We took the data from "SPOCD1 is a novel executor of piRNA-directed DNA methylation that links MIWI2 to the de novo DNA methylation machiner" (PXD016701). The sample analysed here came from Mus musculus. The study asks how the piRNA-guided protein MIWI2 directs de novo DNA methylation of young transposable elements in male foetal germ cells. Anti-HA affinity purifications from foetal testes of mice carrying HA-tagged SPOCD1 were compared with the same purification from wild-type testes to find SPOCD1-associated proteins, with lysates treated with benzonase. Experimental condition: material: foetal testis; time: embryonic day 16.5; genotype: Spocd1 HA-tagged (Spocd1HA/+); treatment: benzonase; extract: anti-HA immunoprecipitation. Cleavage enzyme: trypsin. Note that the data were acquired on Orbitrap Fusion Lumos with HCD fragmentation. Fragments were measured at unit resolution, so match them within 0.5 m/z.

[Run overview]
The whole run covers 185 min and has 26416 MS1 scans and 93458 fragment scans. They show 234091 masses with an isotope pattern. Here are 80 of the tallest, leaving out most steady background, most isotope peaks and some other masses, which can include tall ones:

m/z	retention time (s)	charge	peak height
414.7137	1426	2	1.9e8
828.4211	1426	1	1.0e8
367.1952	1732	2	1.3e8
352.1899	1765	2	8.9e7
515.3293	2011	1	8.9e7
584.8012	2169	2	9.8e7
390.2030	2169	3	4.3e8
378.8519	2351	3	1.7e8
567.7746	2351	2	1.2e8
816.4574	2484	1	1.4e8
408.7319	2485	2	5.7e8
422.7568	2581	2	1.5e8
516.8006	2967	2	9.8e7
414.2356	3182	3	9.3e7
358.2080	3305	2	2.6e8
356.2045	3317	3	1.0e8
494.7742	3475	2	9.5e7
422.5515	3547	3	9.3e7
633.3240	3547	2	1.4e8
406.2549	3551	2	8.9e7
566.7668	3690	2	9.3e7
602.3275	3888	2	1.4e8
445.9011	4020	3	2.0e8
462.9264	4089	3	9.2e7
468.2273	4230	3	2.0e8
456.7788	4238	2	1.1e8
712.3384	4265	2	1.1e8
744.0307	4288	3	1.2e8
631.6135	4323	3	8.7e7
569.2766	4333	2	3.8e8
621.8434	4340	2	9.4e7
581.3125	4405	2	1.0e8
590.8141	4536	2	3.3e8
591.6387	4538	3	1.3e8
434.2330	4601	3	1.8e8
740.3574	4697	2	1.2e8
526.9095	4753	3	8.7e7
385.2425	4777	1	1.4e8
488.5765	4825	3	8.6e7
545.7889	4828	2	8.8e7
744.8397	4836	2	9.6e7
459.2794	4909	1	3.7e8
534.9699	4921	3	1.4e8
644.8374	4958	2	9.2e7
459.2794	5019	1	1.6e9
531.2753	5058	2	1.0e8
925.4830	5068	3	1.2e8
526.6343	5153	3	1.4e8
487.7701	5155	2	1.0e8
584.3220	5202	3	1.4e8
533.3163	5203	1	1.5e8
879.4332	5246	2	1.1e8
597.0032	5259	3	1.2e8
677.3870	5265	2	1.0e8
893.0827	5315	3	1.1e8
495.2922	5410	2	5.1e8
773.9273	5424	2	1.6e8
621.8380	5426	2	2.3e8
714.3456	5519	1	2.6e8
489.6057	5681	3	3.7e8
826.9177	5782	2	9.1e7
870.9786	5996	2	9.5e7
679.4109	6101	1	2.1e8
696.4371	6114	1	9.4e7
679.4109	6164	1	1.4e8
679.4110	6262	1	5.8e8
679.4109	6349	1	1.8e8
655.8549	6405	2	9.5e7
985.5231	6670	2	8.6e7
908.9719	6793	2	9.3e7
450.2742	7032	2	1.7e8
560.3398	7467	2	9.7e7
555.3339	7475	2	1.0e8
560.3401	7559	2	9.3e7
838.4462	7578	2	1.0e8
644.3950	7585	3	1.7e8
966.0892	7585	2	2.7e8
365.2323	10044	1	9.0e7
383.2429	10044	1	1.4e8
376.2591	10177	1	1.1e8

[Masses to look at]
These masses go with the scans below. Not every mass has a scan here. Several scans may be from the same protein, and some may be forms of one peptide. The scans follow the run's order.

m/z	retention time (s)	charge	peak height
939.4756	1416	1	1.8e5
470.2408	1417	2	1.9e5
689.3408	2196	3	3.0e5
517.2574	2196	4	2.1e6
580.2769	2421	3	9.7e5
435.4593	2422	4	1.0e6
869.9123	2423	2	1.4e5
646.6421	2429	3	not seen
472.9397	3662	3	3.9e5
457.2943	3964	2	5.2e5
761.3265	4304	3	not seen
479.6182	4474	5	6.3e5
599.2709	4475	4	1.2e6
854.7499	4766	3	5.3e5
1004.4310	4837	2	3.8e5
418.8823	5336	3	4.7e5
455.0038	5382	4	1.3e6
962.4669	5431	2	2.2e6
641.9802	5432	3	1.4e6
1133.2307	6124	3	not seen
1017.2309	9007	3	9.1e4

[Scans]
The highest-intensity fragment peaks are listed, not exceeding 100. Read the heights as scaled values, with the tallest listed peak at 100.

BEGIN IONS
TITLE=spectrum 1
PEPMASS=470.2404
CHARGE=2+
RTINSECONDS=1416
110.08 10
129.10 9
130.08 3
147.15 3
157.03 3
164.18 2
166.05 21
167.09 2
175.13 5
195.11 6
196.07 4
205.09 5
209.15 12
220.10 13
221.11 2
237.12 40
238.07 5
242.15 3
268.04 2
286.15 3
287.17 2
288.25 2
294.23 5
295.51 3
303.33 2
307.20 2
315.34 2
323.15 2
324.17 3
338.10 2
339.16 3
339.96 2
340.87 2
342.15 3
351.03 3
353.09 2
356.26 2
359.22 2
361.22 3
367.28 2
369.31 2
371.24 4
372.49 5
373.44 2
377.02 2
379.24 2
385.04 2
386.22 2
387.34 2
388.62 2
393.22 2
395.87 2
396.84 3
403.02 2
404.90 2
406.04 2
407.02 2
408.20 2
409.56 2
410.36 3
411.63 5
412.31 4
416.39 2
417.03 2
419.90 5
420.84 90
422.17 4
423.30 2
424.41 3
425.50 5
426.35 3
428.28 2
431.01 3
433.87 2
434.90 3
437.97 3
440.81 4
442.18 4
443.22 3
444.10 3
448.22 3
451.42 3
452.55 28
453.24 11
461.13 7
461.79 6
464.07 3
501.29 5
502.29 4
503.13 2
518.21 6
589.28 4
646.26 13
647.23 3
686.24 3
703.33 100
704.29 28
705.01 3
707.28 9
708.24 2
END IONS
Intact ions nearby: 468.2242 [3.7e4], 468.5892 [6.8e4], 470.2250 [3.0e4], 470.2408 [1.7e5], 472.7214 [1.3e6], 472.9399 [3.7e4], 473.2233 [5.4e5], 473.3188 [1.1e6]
What each peak is:
mz,ion
175.13,y1 +R
518.21,y5
589.28,y6 +A
646.26,y7 +G
703.33,y8 +G
420.84,y9^2+ +H
237.12,b2 +VH
294.23,b3 +G
422.17,b5 +GA
220.10,b2-NH3
209.15,a2
323.15,a4
110.08,imm(H)
423.30,b5 isotope
647.23,y7 isotope
704.29,y8 isotope
Proposed peptide: VHGGAGSAQR (99%)

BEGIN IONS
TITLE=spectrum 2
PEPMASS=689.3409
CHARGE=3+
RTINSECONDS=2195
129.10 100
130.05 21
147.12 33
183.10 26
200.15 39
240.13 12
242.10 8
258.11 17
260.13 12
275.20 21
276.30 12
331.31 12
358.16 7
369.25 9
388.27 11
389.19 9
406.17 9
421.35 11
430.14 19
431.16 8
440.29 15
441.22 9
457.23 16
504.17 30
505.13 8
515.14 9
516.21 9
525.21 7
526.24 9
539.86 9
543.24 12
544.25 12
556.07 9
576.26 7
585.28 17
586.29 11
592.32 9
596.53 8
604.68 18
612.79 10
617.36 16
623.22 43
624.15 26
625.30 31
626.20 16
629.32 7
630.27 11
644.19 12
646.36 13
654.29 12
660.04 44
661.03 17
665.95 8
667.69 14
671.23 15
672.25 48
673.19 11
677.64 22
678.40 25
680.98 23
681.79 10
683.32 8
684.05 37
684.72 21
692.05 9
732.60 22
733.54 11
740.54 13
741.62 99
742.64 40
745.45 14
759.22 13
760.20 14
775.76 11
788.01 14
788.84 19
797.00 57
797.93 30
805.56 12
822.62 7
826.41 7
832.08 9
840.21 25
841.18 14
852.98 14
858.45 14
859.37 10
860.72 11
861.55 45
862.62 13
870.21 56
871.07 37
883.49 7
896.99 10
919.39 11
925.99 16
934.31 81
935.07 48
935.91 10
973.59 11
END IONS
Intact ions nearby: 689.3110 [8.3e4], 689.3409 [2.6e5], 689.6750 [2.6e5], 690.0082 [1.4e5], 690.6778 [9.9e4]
What each peak is:
mz,ion
147.12,y1 +K
275.20,y2 +K
388.27,y3 +L
745.45,y6 +NNE
858.45,y7 +I
973.59,y8 +D
556.07,y9^2+ +H
612.79,y10^2+ +N
741.62,y12^2+ +PC[Carbamidomethyl]
805.56,y13^2+ +Q
870.21,y14^2+ +E
934.31,y15^2+ +K
623.22,y15^3+
200.15,b2 +AQ
457.23,b4 +KE
585.28,b5 +Q
840.21,b14^2+
129.10,y1-H2O
183.10,b2-NH3
683.32,p-H2O^3+
Proposed peptide: AQKEQPC[Carbamidomethyl]NHDINNELKK (99%)

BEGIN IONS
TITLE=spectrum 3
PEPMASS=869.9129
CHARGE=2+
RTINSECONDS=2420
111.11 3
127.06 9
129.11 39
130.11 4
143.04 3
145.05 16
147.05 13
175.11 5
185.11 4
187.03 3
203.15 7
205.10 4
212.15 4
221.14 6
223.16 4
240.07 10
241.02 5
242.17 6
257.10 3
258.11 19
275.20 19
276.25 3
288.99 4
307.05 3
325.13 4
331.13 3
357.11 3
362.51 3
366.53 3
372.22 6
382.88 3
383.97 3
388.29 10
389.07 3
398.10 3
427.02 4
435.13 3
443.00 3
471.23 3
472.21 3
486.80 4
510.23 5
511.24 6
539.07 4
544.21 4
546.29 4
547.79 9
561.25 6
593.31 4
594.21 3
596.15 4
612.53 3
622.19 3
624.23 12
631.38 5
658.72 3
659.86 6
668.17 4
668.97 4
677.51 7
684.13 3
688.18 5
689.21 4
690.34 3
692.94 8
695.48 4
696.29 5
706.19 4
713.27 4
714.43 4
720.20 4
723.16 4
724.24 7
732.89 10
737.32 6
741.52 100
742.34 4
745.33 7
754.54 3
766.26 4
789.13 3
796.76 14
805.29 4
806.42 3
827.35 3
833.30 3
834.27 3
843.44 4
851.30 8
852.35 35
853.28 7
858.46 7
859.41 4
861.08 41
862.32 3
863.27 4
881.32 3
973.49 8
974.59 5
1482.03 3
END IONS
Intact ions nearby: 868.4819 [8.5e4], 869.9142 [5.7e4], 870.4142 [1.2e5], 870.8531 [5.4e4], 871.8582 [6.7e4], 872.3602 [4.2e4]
Against scan 2, the neutral mass is about 327.19 Da lighter. The peaks in common include scan 2's y1, y2, y3, y6, y7, y8 and y12^2+. Moved by the same mass: scan 2's b5 to 258.11 (b2 here).
What each peak is:
mz,ion
147.05,y1 +K
275.20,y2 +K
388.29,y3 +L
631.38,y5 +NE
745.33,y6 +N
858.46,y7 +I
973.49,y8 +D
741.52,y12^2+
258.11,b2 +EQ
766.26,b6
881.32,b7 +D
129.11,y1-H2O
240.07,b2-H2O
863.27,b7-H2O
861.08,p-H2O^2+
859.41,y7 isotope
974.59,y8 isotope
Proposed peptide: EQPC[Carbamidomethyl]NHDINNELKK (99%)

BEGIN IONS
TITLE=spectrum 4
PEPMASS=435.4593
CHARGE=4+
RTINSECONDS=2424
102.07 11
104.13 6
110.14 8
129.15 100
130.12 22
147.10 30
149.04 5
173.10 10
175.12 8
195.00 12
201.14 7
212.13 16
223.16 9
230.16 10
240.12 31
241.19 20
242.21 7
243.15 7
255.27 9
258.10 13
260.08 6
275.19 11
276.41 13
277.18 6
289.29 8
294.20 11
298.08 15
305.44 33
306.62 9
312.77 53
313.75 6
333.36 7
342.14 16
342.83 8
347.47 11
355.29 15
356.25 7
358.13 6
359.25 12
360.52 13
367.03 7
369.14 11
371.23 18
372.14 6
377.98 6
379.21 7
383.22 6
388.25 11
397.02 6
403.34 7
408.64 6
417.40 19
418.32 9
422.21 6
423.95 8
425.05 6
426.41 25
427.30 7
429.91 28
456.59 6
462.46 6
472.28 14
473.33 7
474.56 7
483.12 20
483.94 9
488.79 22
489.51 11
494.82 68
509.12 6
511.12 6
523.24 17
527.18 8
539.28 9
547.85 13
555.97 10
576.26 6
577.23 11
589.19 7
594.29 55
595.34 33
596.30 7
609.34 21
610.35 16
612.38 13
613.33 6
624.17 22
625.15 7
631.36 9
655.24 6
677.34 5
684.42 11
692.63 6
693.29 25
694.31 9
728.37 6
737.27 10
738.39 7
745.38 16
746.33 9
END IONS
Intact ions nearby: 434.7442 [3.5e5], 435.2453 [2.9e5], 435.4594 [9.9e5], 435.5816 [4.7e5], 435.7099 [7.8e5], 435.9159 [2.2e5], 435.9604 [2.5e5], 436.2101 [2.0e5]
Same neutral mass as scan 3, in a different charge state and at about the same time. Recurring here: scan 3's b2, y1, y2, y3, y5 and y6.
What each peak is:
mz,ion
147.10,y1 +K
275.19,y2 +K
388.25,y3 +L
631.36,y5 +NE
745.38,y6 +N
429.91,y7^2+ +I
555.97,y9^2+ +HD
494.82,y12^3+ +PC[Carbamidomethyl]N
258.10,b2 +EQ
355.29,b3 +P
129.15,y1-H2O
240.12,b2-H2O
102.07,a1
230.16,a2
371.23,y3-NH3 or y9^3+
110.14,imm(H)
746.33,y6 isotope
Proposed peptide: EQPC[Carbamidomethyl]NHDINNELKK (99%)

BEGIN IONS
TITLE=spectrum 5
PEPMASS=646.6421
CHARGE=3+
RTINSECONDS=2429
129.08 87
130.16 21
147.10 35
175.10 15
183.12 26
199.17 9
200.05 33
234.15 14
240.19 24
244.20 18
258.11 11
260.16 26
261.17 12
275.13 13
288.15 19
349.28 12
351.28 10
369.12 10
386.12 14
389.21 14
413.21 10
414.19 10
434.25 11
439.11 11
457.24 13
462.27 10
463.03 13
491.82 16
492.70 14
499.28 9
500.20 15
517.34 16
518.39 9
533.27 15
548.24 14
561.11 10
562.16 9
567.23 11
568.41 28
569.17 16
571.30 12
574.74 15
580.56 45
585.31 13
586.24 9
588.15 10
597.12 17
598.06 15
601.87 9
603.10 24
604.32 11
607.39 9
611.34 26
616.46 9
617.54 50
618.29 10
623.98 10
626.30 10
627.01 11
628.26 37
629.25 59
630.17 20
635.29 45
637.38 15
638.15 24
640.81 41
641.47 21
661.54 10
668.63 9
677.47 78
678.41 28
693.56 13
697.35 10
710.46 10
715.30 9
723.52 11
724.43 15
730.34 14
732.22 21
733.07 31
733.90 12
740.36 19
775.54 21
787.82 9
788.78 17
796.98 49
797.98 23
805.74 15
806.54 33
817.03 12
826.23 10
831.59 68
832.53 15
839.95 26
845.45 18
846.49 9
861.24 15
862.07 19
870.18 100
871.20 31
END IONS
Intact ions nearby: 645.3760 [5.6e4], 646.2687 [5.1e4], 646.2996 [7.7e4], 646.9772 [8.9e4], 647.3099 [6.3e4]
Relative to scan 2, the neutral mass is about 128.10 Da lighter. Shared peaks include that scan's b2, b4, b5, b14^2+ and y1. Shifted by that mass, divided by the ion's charge: that scan's y3 to 260.16 (y2 here), y6 to 617.54 (y5 here), y7 to 730.34 (y6 here), y8 to 845.45 (y7 here), y9^2+ to 491.82 (y8^2+ here).
What each peak is:
mz,ion
147.10,y1 +K
260.16,y2 +L
389.21,y3 +E
617.54,y5 +NN
730.34,y6 +I
845.45,y7 +D
491.82,y8^2+ +H
629.25,y10^2+ +C[Carbamidomethyl]N
677.47,y11^2+ +P
870.18,y14^2+ +KEQ
580.56,y14^3+
200.05,b2 +AQ
457.24,b4 +KE
585.31,b5 +Q
661.54,b11^2+
775.54,b13^2+ +NN
839.95,b14^2+ +E
129.08,y1-H2O
640.81,p-H2O^3+
846.49,y7 isotope
Proposed peptide: AQKEQPC[Carbamidomethyl]NHDINNELK (99%)

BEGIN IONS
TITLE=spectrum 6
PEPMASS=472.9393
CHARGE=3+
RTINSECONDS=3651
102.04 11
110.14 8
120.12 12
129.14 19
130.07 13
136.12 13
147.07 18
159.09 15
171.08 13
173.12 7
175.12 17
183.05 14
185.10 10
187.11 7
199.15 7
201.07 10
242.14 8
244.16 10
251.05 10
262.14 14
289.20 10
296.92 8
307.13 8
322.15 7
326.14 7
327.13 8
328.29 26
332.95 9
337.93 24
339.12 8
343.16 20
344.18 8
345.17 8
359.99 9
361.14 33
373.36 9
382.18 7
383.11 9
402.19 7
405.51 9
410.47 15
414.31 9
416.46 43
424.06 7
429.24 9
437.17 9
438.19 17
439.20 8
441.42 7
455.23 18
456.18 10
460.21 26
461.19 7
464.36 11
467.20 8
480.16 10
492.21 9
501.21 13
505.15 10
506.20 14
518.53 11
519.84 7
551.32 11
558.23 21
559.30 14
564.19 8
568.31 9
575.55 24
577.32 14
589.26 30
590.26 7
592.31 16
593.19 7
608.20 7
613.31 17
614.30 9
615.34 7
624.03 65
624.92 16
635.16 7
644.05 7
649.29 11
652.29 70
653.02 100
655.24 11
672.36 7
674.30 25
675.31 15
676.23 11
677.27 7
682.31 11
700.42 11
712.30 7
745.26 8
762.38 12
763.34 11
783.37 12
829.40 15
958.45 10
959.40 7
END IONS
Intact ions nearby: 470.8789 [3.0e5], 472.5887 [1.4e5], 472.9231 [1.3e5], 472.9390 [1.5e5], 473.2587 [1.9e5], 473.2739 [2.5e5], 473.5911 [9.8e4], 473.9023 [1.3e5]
What each peak is:
mz,ion
175.12,y1 +R
343.16,y3 +PA
414.31,y4 +A
501.21,y5 +S
558.23,y6 +G
655.24,y7 +P
328.29,y7^2+
712.30,y8 +G
405.51,y9^2+ +P
575.55,y12^2+ +LRA
624.03,y13^2+ +P
416.46,y13^3+
652.29,y14^2+ +G
171.08,b2 +LG
608.20,b6
762.38,b8 +PG
326.14,y3-NH3
467.20,p-H2O^3+
Proposed peptide: LGPLRAPGPGSAPAR (99%)

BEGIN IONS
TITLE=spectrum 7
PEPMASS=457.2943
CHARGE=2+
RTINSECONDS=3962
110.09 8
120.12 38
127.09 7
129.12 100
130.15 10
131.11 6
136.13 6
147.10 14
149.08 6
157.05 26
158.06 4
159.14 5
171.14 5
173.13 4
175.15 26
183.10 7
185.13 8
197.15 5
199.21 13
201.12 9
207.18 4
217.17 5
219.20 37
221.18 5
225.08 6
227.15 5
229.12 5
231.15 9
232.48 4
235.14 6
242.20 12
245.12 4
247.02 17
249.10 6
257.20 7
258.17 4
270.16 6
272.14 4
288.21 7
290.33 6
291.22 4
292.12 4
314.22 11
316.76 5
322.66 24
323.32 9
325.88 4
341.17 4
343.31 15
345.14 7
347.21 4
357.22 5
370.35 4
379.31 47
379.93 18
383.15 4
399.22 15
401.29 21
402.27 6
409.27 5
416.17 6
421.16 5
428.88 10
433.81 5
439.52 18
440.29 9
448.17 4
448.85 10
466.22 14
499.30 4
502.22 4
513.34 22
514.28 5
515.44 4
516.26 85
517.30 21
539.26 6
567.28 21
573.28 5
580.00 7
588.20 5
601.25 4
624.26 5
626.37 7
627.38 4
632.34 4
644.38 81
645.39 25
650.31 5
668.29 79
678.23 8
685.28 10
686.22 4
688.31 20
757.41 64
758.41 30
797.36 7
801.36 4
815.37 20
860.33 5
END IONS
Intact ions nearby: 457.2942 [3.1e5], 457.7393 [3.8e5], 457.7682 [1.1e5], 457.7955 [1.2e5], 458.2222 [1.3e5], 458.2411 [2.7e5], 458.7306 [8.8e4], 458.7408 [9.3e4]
What each peak is:
mz,ion
175.15,y1 +R
288.21,y2 +I
401.29,y3 +I
516.26,y4 +D
644.38,y5 +K
322.66,y5^2+
757.41,y6 +L
379.31,y6^2+
428.88,y7^2+ +V
157.05,b2 +GV
513.34,b5 +LKD
499.30,y4-NH3
129.12,a2
242.20,a3
402.27,y3 isotope
514.28,b5 isotope
517.30,y4 isotope
645.39,y5 isotope
758.41,y6 isotope
Proposed peptide: GVLKDIIR (99%)

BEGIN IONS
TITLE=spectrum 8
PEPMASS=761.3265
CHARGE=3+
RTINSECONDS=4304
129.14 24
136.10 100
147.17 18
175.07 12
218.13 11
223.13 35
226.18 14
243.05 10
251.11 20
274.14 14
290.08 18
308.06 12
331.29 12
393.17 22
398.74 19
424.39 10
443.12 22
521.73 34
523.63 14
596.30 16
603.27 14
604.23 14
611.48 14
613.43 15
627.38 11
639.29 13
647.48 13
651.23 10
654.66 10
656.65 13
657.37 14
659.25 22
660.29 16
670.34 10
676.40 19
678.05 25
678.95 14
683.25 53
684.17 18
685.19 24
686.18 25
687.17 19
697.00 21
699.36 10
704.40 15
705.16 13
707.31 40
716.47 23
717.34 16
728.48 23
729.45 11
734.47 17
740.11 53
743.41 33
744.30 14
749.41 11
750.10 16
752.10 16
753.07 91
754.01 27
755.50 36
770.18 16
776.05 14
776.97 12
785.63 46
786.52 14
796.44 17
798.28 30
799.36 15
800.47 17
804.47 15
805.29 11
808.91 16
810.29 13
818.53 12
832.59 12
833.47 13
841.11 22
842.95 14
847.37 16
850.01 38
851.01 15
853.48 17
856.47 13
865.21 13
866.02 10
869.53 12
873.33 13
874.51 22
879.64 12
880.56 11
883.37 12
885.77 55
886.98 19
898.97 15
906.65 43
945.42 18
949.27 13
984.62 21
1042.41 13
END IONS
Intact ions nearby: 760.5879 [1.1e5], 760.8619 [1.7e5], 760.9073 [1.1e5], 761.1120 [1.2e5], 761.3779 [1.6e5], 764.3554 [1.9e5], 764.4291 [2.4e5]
What each peak is:
mz,ion
175.07,y1 +R
596.30,y4 +NC[Carbamidomethyl]F
683.25,y5 +S
798.28,y6 +D
945.42,y7 +F
1042.41,y8 +P
521.73,y8^2+
785.63,y12^2+
850.01,y13^2+ +E
906.65,y14^2+ +L
707.31,y17^3+ +SGY
251.11,b2 +YS
308.06,b3 +G
800.47,b13^2+
223.13,a2
755.50,p-H2O^3+
136.10,imm(Y)
684.17,y5 isotope
799.36,y6 isotope
Proposed peptide: YSGYLEHM[Oxidation]DKPFDSNC[Carbamidomethyl]FR (99%)

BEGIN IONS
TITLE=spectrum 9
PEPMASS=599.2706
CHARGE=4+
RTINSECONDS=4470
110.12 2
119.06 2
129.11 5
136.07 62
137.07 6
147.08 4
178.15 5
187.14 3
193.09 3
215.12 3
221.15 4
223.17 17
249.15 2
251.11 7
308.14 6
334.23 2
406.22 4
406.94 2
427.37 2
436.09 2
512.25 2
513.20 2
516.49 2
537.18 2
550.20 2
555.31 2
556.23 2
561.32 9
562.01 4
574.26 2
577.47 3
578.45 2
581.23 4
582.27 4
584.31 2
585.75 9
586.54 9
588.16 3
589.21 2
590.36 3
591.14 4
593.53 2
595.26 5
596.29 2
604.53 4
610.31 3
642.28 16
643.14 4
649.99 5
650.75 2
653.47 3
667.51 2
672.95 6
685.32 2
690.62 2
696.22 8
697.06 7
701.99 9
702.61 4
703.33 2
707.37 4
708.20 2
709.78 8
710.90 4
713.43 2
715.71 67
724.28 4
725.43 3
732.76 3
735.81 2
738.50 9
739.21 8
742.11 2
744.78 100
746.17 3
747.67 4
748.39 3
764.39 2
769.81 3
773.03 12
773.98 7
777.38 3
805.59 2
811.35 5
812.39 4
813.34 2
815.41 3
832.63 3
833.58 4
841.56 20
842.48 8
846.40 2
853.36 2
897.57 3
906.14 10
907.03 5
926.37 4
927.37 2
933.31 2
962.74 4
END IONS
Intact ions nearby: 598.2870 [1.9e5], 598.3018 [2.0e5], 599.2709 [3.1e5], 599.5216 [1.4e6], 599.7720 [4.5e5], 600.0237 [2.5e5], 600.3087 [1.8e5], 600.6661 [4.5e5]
Compared with scan 8, the neutral mass is about 112.10 Da heavier. The peaks in common include scan 8's b2 and b3. Moved by the same mass, divided by the ion's charge: that scan's y12^2+ to 841.56 (y13^2+ here), y13^2+ to 906.14 (y14^2+ here), y17^3+ to 744.78 (y18^3+ here).
What each peak is:
mz,ion
147.08,y1 +K
610.31,y4 +C[Carbamidomethyl]FR
724.28,y5 +N
811.35,y6 +S
926.37,y7 +D
585.75,y9^2+ +PF
773.03,y12^2+ +MDK
841.56,y13^2+ +H
561.32,y13^3+
906.14,y14^2+ +E
642.28,y15^3+ +L
715.71,y17^3+ +GY
744.78,y18^3+ +S
251.11,b2 +YS
308.14,b3 +G
584.31,b5 +YL
713.43,b6 +E
738.50,y18-H2O^3+
223.17,a2
110.12,imm(H)
136.07,imm(Y)
812.39,y6 isotope
927.37,y7 isotope
Proposed peptide: YSGYLEHMDKPFDSNC[Carbamidomethyl]FRK (99%)

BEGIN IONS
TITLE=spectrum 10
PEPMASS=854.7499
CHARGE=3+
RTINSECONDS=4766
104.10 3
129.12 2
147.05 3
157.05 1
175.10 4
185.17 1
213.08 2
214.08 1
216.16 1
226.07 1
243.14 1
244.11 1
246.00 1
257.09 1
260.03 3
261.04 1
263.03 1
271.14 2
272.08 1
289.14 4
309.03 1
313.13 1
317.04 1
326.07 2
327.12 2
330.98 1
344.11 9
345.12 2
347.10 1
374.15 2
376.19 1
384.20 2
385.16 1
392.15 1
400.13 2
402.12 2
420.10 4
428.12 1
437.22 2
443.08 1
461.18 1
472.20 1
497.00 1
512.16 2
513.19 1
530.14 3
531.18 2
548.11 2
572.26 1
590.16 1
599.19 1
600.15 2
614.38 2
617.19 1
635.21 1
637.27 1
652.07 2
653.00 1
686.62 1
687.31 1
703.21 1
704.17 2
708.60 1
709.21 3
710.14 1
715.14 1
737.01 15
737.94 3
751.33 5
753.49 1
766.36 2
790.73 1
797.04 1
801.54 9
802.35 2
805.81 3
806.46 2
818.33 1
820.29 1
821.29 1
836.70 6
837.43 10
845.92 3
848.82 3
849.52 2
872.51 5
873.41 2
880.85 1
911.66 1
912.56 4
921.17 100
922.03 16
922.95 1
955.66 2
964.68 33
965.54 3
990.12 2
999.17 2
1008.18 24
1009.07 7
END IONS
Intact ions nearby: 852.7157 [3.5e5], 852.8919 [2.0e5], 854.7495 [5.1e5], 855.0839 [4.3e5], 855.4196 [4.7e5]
What each peak is:
mz,ion
751.33,y7
737.01,y14^2+
801.54,y15^2+ +E
837.43,y16^2+ +A
872.51,y17^2+ +A
921.17,y18^2+ +P
964.68,y19^2+ +S
1008.18,y20^2+ +S
289.14,b4
420.10,b5 +M
548.11,b6 +Q
402.12,b5-H2O
530.14,b6-H2O
147.05,a2
104.10,imm(M)
Proposed peptide: SSGGMQSSPAAEGLARPQVPSSSAFR (99%)

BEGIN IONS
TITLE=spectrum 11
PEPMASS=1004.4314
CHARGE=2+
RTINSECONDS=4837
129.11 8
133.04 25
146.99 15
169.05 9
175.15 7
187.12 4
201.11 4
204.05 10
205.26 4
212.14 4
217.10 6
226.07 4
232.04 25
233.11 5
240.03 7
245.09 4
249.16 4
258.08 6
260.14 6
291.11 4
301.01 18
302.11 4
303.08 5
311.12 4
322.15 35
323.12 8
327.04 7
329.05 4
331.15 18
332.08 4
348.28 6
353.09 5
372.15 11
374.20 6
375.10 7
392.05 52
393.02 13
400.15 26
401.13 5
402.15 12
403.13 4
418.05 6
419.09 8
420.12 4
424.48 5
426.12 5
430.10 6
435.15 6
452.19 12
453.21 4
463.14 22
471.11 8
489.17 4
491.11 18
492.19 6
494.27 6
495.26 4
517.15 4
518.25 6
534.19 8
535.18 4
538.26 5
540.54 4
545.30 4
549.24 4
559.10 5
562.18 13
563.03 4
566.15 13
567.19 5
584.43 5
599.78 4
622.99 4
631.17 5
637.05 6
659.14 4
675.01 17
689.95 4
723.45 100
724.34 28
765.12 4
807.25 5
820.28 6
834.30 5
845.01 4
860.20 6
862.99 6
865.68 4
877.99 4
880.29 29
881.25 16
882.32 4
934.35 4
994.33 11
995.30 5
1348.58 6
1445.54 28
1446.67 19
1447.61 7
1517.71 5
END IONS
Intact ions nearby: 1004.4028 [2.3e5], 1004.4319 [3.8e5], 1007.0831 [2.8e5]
What each peak is:
mz,ion
175.15,y1 +R
322.15,y2 +F
494.27,y4 +GD
880.29,y7 +PC[Carbamidomethyl]E
994.33,y8 +N
1348.58,y12
675.01,y12^2+
1445.54,y13 +P
723.45,y13^2+
232.04,b2 +C[Carbamidomethyl]A
392.05,b3 +C[Carbamidomethyl]
491.11,b4 +V
562.18,b5 +A
659.14,b6 +P
419.09,y3-H2O
133.04,a1
204.05,a2
463.14,a4
534.19,a5
631.17,a6
393.02,b3 isotope
492.19,b4 isotope
563.03,b5 isotope
881.25,y7 isotope
1446.67,y13 isotope
Proposed peptide: C[Carbamidomethyl]AC[Carbamidomethyl]VAPPSAVNPC[Carbamidomethyl]EGDFR selected as M+1 (99%)

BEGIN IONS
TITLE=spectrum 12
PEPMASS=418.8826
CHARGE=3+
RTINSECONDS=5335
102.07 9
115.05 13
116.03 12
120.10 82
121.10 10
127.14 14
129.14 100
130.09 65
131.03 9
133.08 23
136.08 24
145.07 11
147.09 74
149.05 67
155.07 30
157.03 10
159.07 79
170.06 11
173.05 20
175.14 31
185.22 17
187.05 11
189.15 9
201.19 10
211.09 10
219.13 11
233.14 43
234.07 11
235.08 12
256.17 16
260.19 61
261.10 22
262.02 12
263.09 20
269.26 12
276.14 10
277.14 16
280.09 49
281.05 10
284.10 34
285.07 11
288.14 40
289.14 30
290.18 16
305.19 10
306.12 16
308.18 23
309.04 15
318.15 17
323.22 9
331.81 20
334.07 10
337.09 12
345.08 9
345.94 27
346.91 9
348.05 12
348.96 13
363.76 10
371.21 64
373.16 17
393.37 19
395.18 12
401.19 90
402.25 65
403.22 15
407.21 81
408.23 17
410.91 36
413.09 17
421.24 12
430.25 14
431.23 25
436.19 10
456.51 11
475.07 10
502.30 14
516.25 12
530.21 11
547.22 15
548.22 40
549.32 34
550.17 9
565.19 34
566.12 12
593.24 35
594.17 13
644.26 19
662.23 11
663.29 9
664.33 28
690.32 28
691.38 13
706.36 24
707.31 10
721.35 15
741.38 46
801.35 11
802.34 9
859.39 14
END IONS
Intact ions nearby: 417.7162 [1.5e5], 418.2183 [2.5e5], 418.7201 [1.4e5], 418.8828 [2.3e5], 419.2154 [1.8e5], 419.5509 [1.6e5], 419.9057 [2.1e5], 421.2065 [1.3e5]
What each peak is:
mz,ion
147.09,y1 +K
260.19,y2 +L
407.21,y3 +F
593.24,y4 +W
690.32,y5 +P
345.94,y5^2+
548.22,y8^2+ +FKE
436.19,b3 +C[Carbamidomethyl]FK
565.19,b4 +E
662.23,b5 +P
331.81,b5^2+
129.14,y1-H2O
280.09,a2
120.10,imm(F)
159.07,imm(W)
408.23,y3 isotope
566.12,b4 isotope
594.17,y4 isotope
691.38,y5 isotope
Proposed peptide: C[Carbamidomethyl]FKEPWFLK (99%)

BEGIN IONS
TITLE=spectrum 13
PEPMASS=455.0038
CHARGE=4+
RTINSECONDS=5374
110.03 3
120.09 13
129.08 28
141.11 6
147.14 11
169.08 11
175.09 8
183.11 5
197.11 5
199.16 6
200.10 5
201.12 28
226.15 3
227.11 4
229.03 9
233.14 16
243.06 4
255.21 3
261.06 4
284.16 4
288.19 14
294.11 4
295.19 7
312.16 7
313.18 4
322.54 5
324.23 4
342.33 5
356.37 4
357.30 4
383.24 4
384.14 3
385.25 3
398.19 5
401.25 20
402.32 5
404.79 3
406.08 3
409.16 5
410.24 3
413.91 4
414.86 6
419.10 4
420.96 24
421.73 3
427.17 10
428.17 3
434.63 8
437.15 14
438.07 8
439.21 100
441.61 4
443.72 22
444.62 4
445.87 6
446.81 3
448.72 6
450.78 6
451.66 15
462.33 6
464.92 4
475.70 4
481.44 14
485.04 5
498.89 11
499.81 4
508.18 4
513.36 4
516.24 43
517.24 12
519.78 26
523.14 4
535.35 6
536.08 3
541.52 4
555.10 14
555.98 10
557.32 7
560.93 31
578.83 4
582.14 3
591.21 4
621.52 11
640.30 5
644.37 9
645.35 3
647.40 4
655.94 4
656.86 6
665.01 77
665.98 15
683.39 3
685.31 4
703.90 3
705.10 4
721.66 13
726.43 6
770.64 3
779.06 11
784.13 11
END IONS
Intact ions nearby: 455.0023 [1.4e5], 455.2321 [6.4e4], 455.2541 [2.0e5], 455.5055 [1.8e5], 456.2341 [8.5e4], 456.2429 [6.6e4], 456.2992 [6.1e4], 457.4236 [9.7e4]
Against scan 7, the neutral mass is about 903.41 Da heavier. The peaks in common include that scan's y1, y2, y3, y4 and y5.
What each peak is:
mz,ion
175.09,y1 +R
288.19,y2 +I
401.25,y3 +I
201.12,y3^2+
516.24,y4 +D
644.37,y5 +K
621.52,y11^2+
665.01,y12^2+ +S
721.66,y13^2+ +I
779.06,y14^2+ +D
519.78,y14^3+
261.06,b2 +M[Oxidation]L
120.09,a1
233.14,a2
443.72,y12^3+ or b8-H2O^2+
481.44,b9^2+ or y13^3+
402.32,y3 isotope
517.24,y4 isotope
645.35,y5 isotope
Proposed peptide: M[Oxidation]LDISGDRGVLKDIIR (99%)

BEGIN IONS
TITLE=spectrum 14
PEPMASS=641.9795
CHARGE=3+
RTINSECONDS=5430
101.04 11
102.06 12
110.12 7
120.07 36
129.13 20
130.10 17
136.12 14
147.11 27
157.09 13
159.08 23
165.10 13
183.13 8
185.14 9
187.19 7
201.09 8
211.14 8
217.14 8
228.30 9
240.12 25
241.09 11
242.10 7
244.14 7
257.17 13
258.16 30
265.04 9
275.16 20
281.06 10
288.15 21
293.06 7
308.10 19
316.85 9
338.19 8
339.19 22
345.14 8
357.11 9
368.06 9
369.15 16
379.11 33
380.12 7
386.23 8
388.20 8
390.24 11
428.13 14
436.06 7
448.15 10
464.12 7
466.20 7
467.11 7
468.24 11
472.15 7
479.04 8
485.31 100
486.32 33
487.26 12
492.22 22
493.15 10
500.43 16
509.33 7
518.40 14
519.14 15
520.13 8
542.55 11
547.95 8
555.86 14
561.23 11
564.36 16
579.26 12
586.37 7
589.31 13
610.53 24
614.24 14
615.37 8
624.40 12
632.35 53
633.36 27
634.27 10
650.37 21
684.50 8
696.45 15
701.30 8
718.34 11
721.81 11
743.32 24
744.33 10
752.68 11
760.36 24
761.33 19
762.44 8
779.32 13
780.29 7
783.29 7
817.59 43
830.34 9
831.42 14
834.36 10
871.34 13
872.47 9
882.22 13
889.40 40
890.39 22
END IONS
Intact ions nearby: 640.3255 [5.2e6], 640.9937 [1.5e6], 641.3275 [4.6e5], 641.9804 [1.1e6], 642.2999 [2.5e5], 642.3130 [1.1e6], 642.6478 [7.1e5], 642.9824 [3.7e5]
What each peak is:
mz,ion
147.11,y1 +K
275.16,y2 +Q
388.20,y3 +L
485.31,y4 +P
632.35,y5 +F
760.36,y6 +Q
308.10,b2 +FC[Carbamidomethyl]
379.11,b3 +A
492.22,b4 +L
579.26,b5 +S
650.37,b6 +A
779.32,b7 +E
518.40,b9^2+ +QQ
129.13,y1-H2O
257.17,y2-H2O
258.16,y2-NH3
468.24,y4-NH3
561.23,b5-H2O
120.07,imm(F)
380.12,b3 isotope
486.32,y4 isotope
633.36,y5 isotope
780.29,b7 isotope
Proposed peptide: FC[Carbamidomethyl]ALSAEQQEQFPLQK (99%)

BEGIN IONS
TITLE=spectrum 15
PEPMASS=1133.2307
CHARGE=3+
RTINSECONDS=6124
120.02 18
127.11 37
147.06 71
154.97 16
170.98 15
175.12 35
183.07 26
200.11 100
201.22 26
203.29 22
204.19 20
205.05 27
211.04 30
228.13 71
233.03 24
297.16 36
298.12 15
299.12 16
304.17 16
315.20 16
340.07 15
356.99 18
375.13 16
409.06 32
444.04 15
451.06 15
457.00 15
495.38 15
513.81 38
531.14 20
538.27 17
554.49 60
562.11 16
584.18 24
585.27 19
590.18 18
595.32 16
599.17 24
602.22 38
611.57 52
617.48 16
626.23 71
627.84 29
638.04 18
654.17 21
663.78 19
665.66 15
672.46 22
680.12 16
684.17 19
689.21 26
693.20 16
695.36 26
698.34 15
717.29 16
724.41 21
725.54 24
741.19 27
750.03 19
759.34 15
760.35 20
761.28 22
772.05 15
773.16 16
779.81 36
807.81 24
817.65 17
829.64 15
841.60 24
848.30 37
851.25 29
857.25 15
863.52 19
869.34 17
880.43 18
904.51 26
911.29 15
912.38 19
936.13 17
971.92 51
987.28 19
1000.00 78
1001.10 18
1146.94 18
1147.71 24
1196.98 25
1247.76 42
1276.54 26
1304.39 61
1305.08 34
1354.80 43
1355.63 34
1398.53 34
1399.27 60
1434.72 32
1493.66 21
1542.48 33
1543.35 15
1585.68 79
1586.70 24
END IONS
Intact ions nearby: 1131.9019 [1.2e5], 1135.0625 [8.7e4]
What each peak is: -
Proposed peptide: no peptide assigned

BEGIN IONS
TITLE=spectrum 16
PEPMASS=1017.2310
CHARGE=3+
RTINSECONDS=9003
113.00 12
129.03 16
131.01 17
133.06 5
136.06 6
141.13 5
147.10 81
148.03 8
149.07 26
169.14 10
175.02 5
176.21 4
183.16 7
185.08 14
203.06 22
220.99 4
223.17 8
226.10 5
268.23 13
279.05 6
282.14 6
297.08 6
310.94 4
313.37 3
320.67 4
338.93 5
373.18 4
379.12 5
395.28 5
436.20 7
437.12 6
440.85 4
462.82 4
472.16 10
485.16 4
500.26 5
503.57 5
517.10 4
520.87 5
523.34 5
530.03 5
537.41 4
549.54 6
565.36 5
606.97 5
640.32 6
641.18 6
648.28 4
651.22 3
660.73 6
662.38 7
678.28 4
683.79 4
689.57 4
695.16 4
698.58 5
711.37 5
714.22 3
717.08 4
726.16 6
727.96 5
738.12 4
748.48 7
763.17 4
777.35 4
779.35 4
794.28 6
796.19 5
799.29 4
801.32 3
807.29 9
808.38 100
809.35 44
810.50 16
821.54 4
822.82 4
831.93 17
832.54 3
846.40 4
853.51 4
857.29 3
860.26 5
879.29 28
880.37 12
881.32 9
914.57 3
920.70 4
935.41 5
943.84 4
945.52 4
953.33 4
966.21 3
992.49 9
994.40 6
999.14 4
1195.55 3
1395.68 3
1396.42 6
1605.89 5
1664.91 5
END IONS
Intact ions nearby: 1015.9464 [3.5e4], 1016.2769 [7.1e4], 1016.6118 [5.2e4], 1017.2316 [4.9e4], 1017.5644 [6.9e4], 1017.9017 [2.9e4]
What each peak is:
mz,ion
175.02,y1 +R
472.16,y4 +PAE
640.32,y6 +PA
320.67,y6^2+
711.37,y7 +A
808.38,y8 +P
879.29,y9 +A
992.49,y10 +L
169.14,b2 +AP
297.08,b3 +Q
149.07,b3^2+
1395.68,b13
1605.89,b15 +PL
831.93,b16^2+ +G
279.05,b3-H2O
141.13,a2
136.06,imm(Y)
809.35,y8 isotope
Proposed peptide: APQPPDLSLLAYEPLGPALLLAPAPAPAER selected as M+1 (85%)

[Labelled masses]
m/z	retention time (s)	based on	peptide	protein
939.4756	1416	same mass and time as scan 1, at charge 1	VHGGAGSAQR	Pdlim3
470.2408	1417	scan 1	VHGGAGSAQR	Pdlim3
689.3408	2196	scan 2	AQKEQPC[Carbamidomethyl]NHDINNELKK	Fkbp6
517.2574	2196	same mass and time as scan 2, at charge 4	AQKEQPC[Carbamidomethyl]NHDINNELKK	Fkbp6
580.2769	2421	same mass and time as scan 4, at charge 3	EQPC[Carbamidomethyl]NHDINNELKK	Fkbp6
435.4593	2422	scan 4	EQPC[Carbamidomethyl]NHDINNELKK	Fkbp6
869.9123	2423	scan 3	EQPC[Carbamidomethyl]NHDINNELKK	Fkbp6
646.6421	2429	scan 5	AQKEQPC[Carbamidomethyl]NHDINNELK	Fkbp6
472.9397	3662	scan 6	LGPLRAPGPGSAPAR	Znf219
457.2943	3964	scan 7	GVLKDIIR	Fkbp6
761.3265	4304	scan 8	YSGYLEHM[Oxidation]DKPFDSNC[Carbamidomethyl]FR	Fkbp6
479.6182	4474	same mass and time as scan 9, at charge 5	YSGYLEHMDKPFDSNC[Carbamidomethyl]FRK	Fkbp6
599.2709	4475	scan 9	YSGYLEHMDKPFDSNC[Carbamidomethyl]FRK	Fkbp6
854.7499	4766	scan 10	SSGGMQSSPAAEGLARPQVPSSSAFR	Znf219
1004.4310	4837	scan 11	C[Carbamidomethyl]AC[Carbamidomethyl]VAPPSAVNPC[Carbamidomethyl]EGDFR selected as M+1	Olfml2b
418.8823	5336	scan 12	C[Carbamidomethyl]FKEPWFLK	Znf219
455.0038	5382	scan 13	M[Oxidation]LDISGDRGVLKDIIR	Fkbp6
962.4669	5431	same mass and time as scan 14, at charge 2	FC[Carbamidomethyl]ALSAEQQEQFPLQK	Fkbp6
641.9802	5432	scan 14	FC[Carbamidomethyl]ALSAEQQEQFPLQK	Fkbp6
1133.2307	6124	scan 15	no label	-
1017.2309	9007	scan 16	APQPPDLSLLAYEPLGPALLLAPAPAPAER selected as M+1	Znf219

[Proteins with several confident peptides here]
- Scans 2, 3, 4, 5, 7, 8, 9, 13 and 14: 8 peptides of Inactive peptidyl-prolyl cis-trans isomerase FKBP6 (Fkbp6, Q91XW8). These scans cover residues 29-44, 61-79, 151-166 and 279-295 of its 327 residues.
- Scans 6, 10, 12 and 16: 4 peptides of Zinc finger protein 219 (Znf219, Q6IQX8). These scans cover residues 143-168, 313-321 and 331-375 of its 726 residues.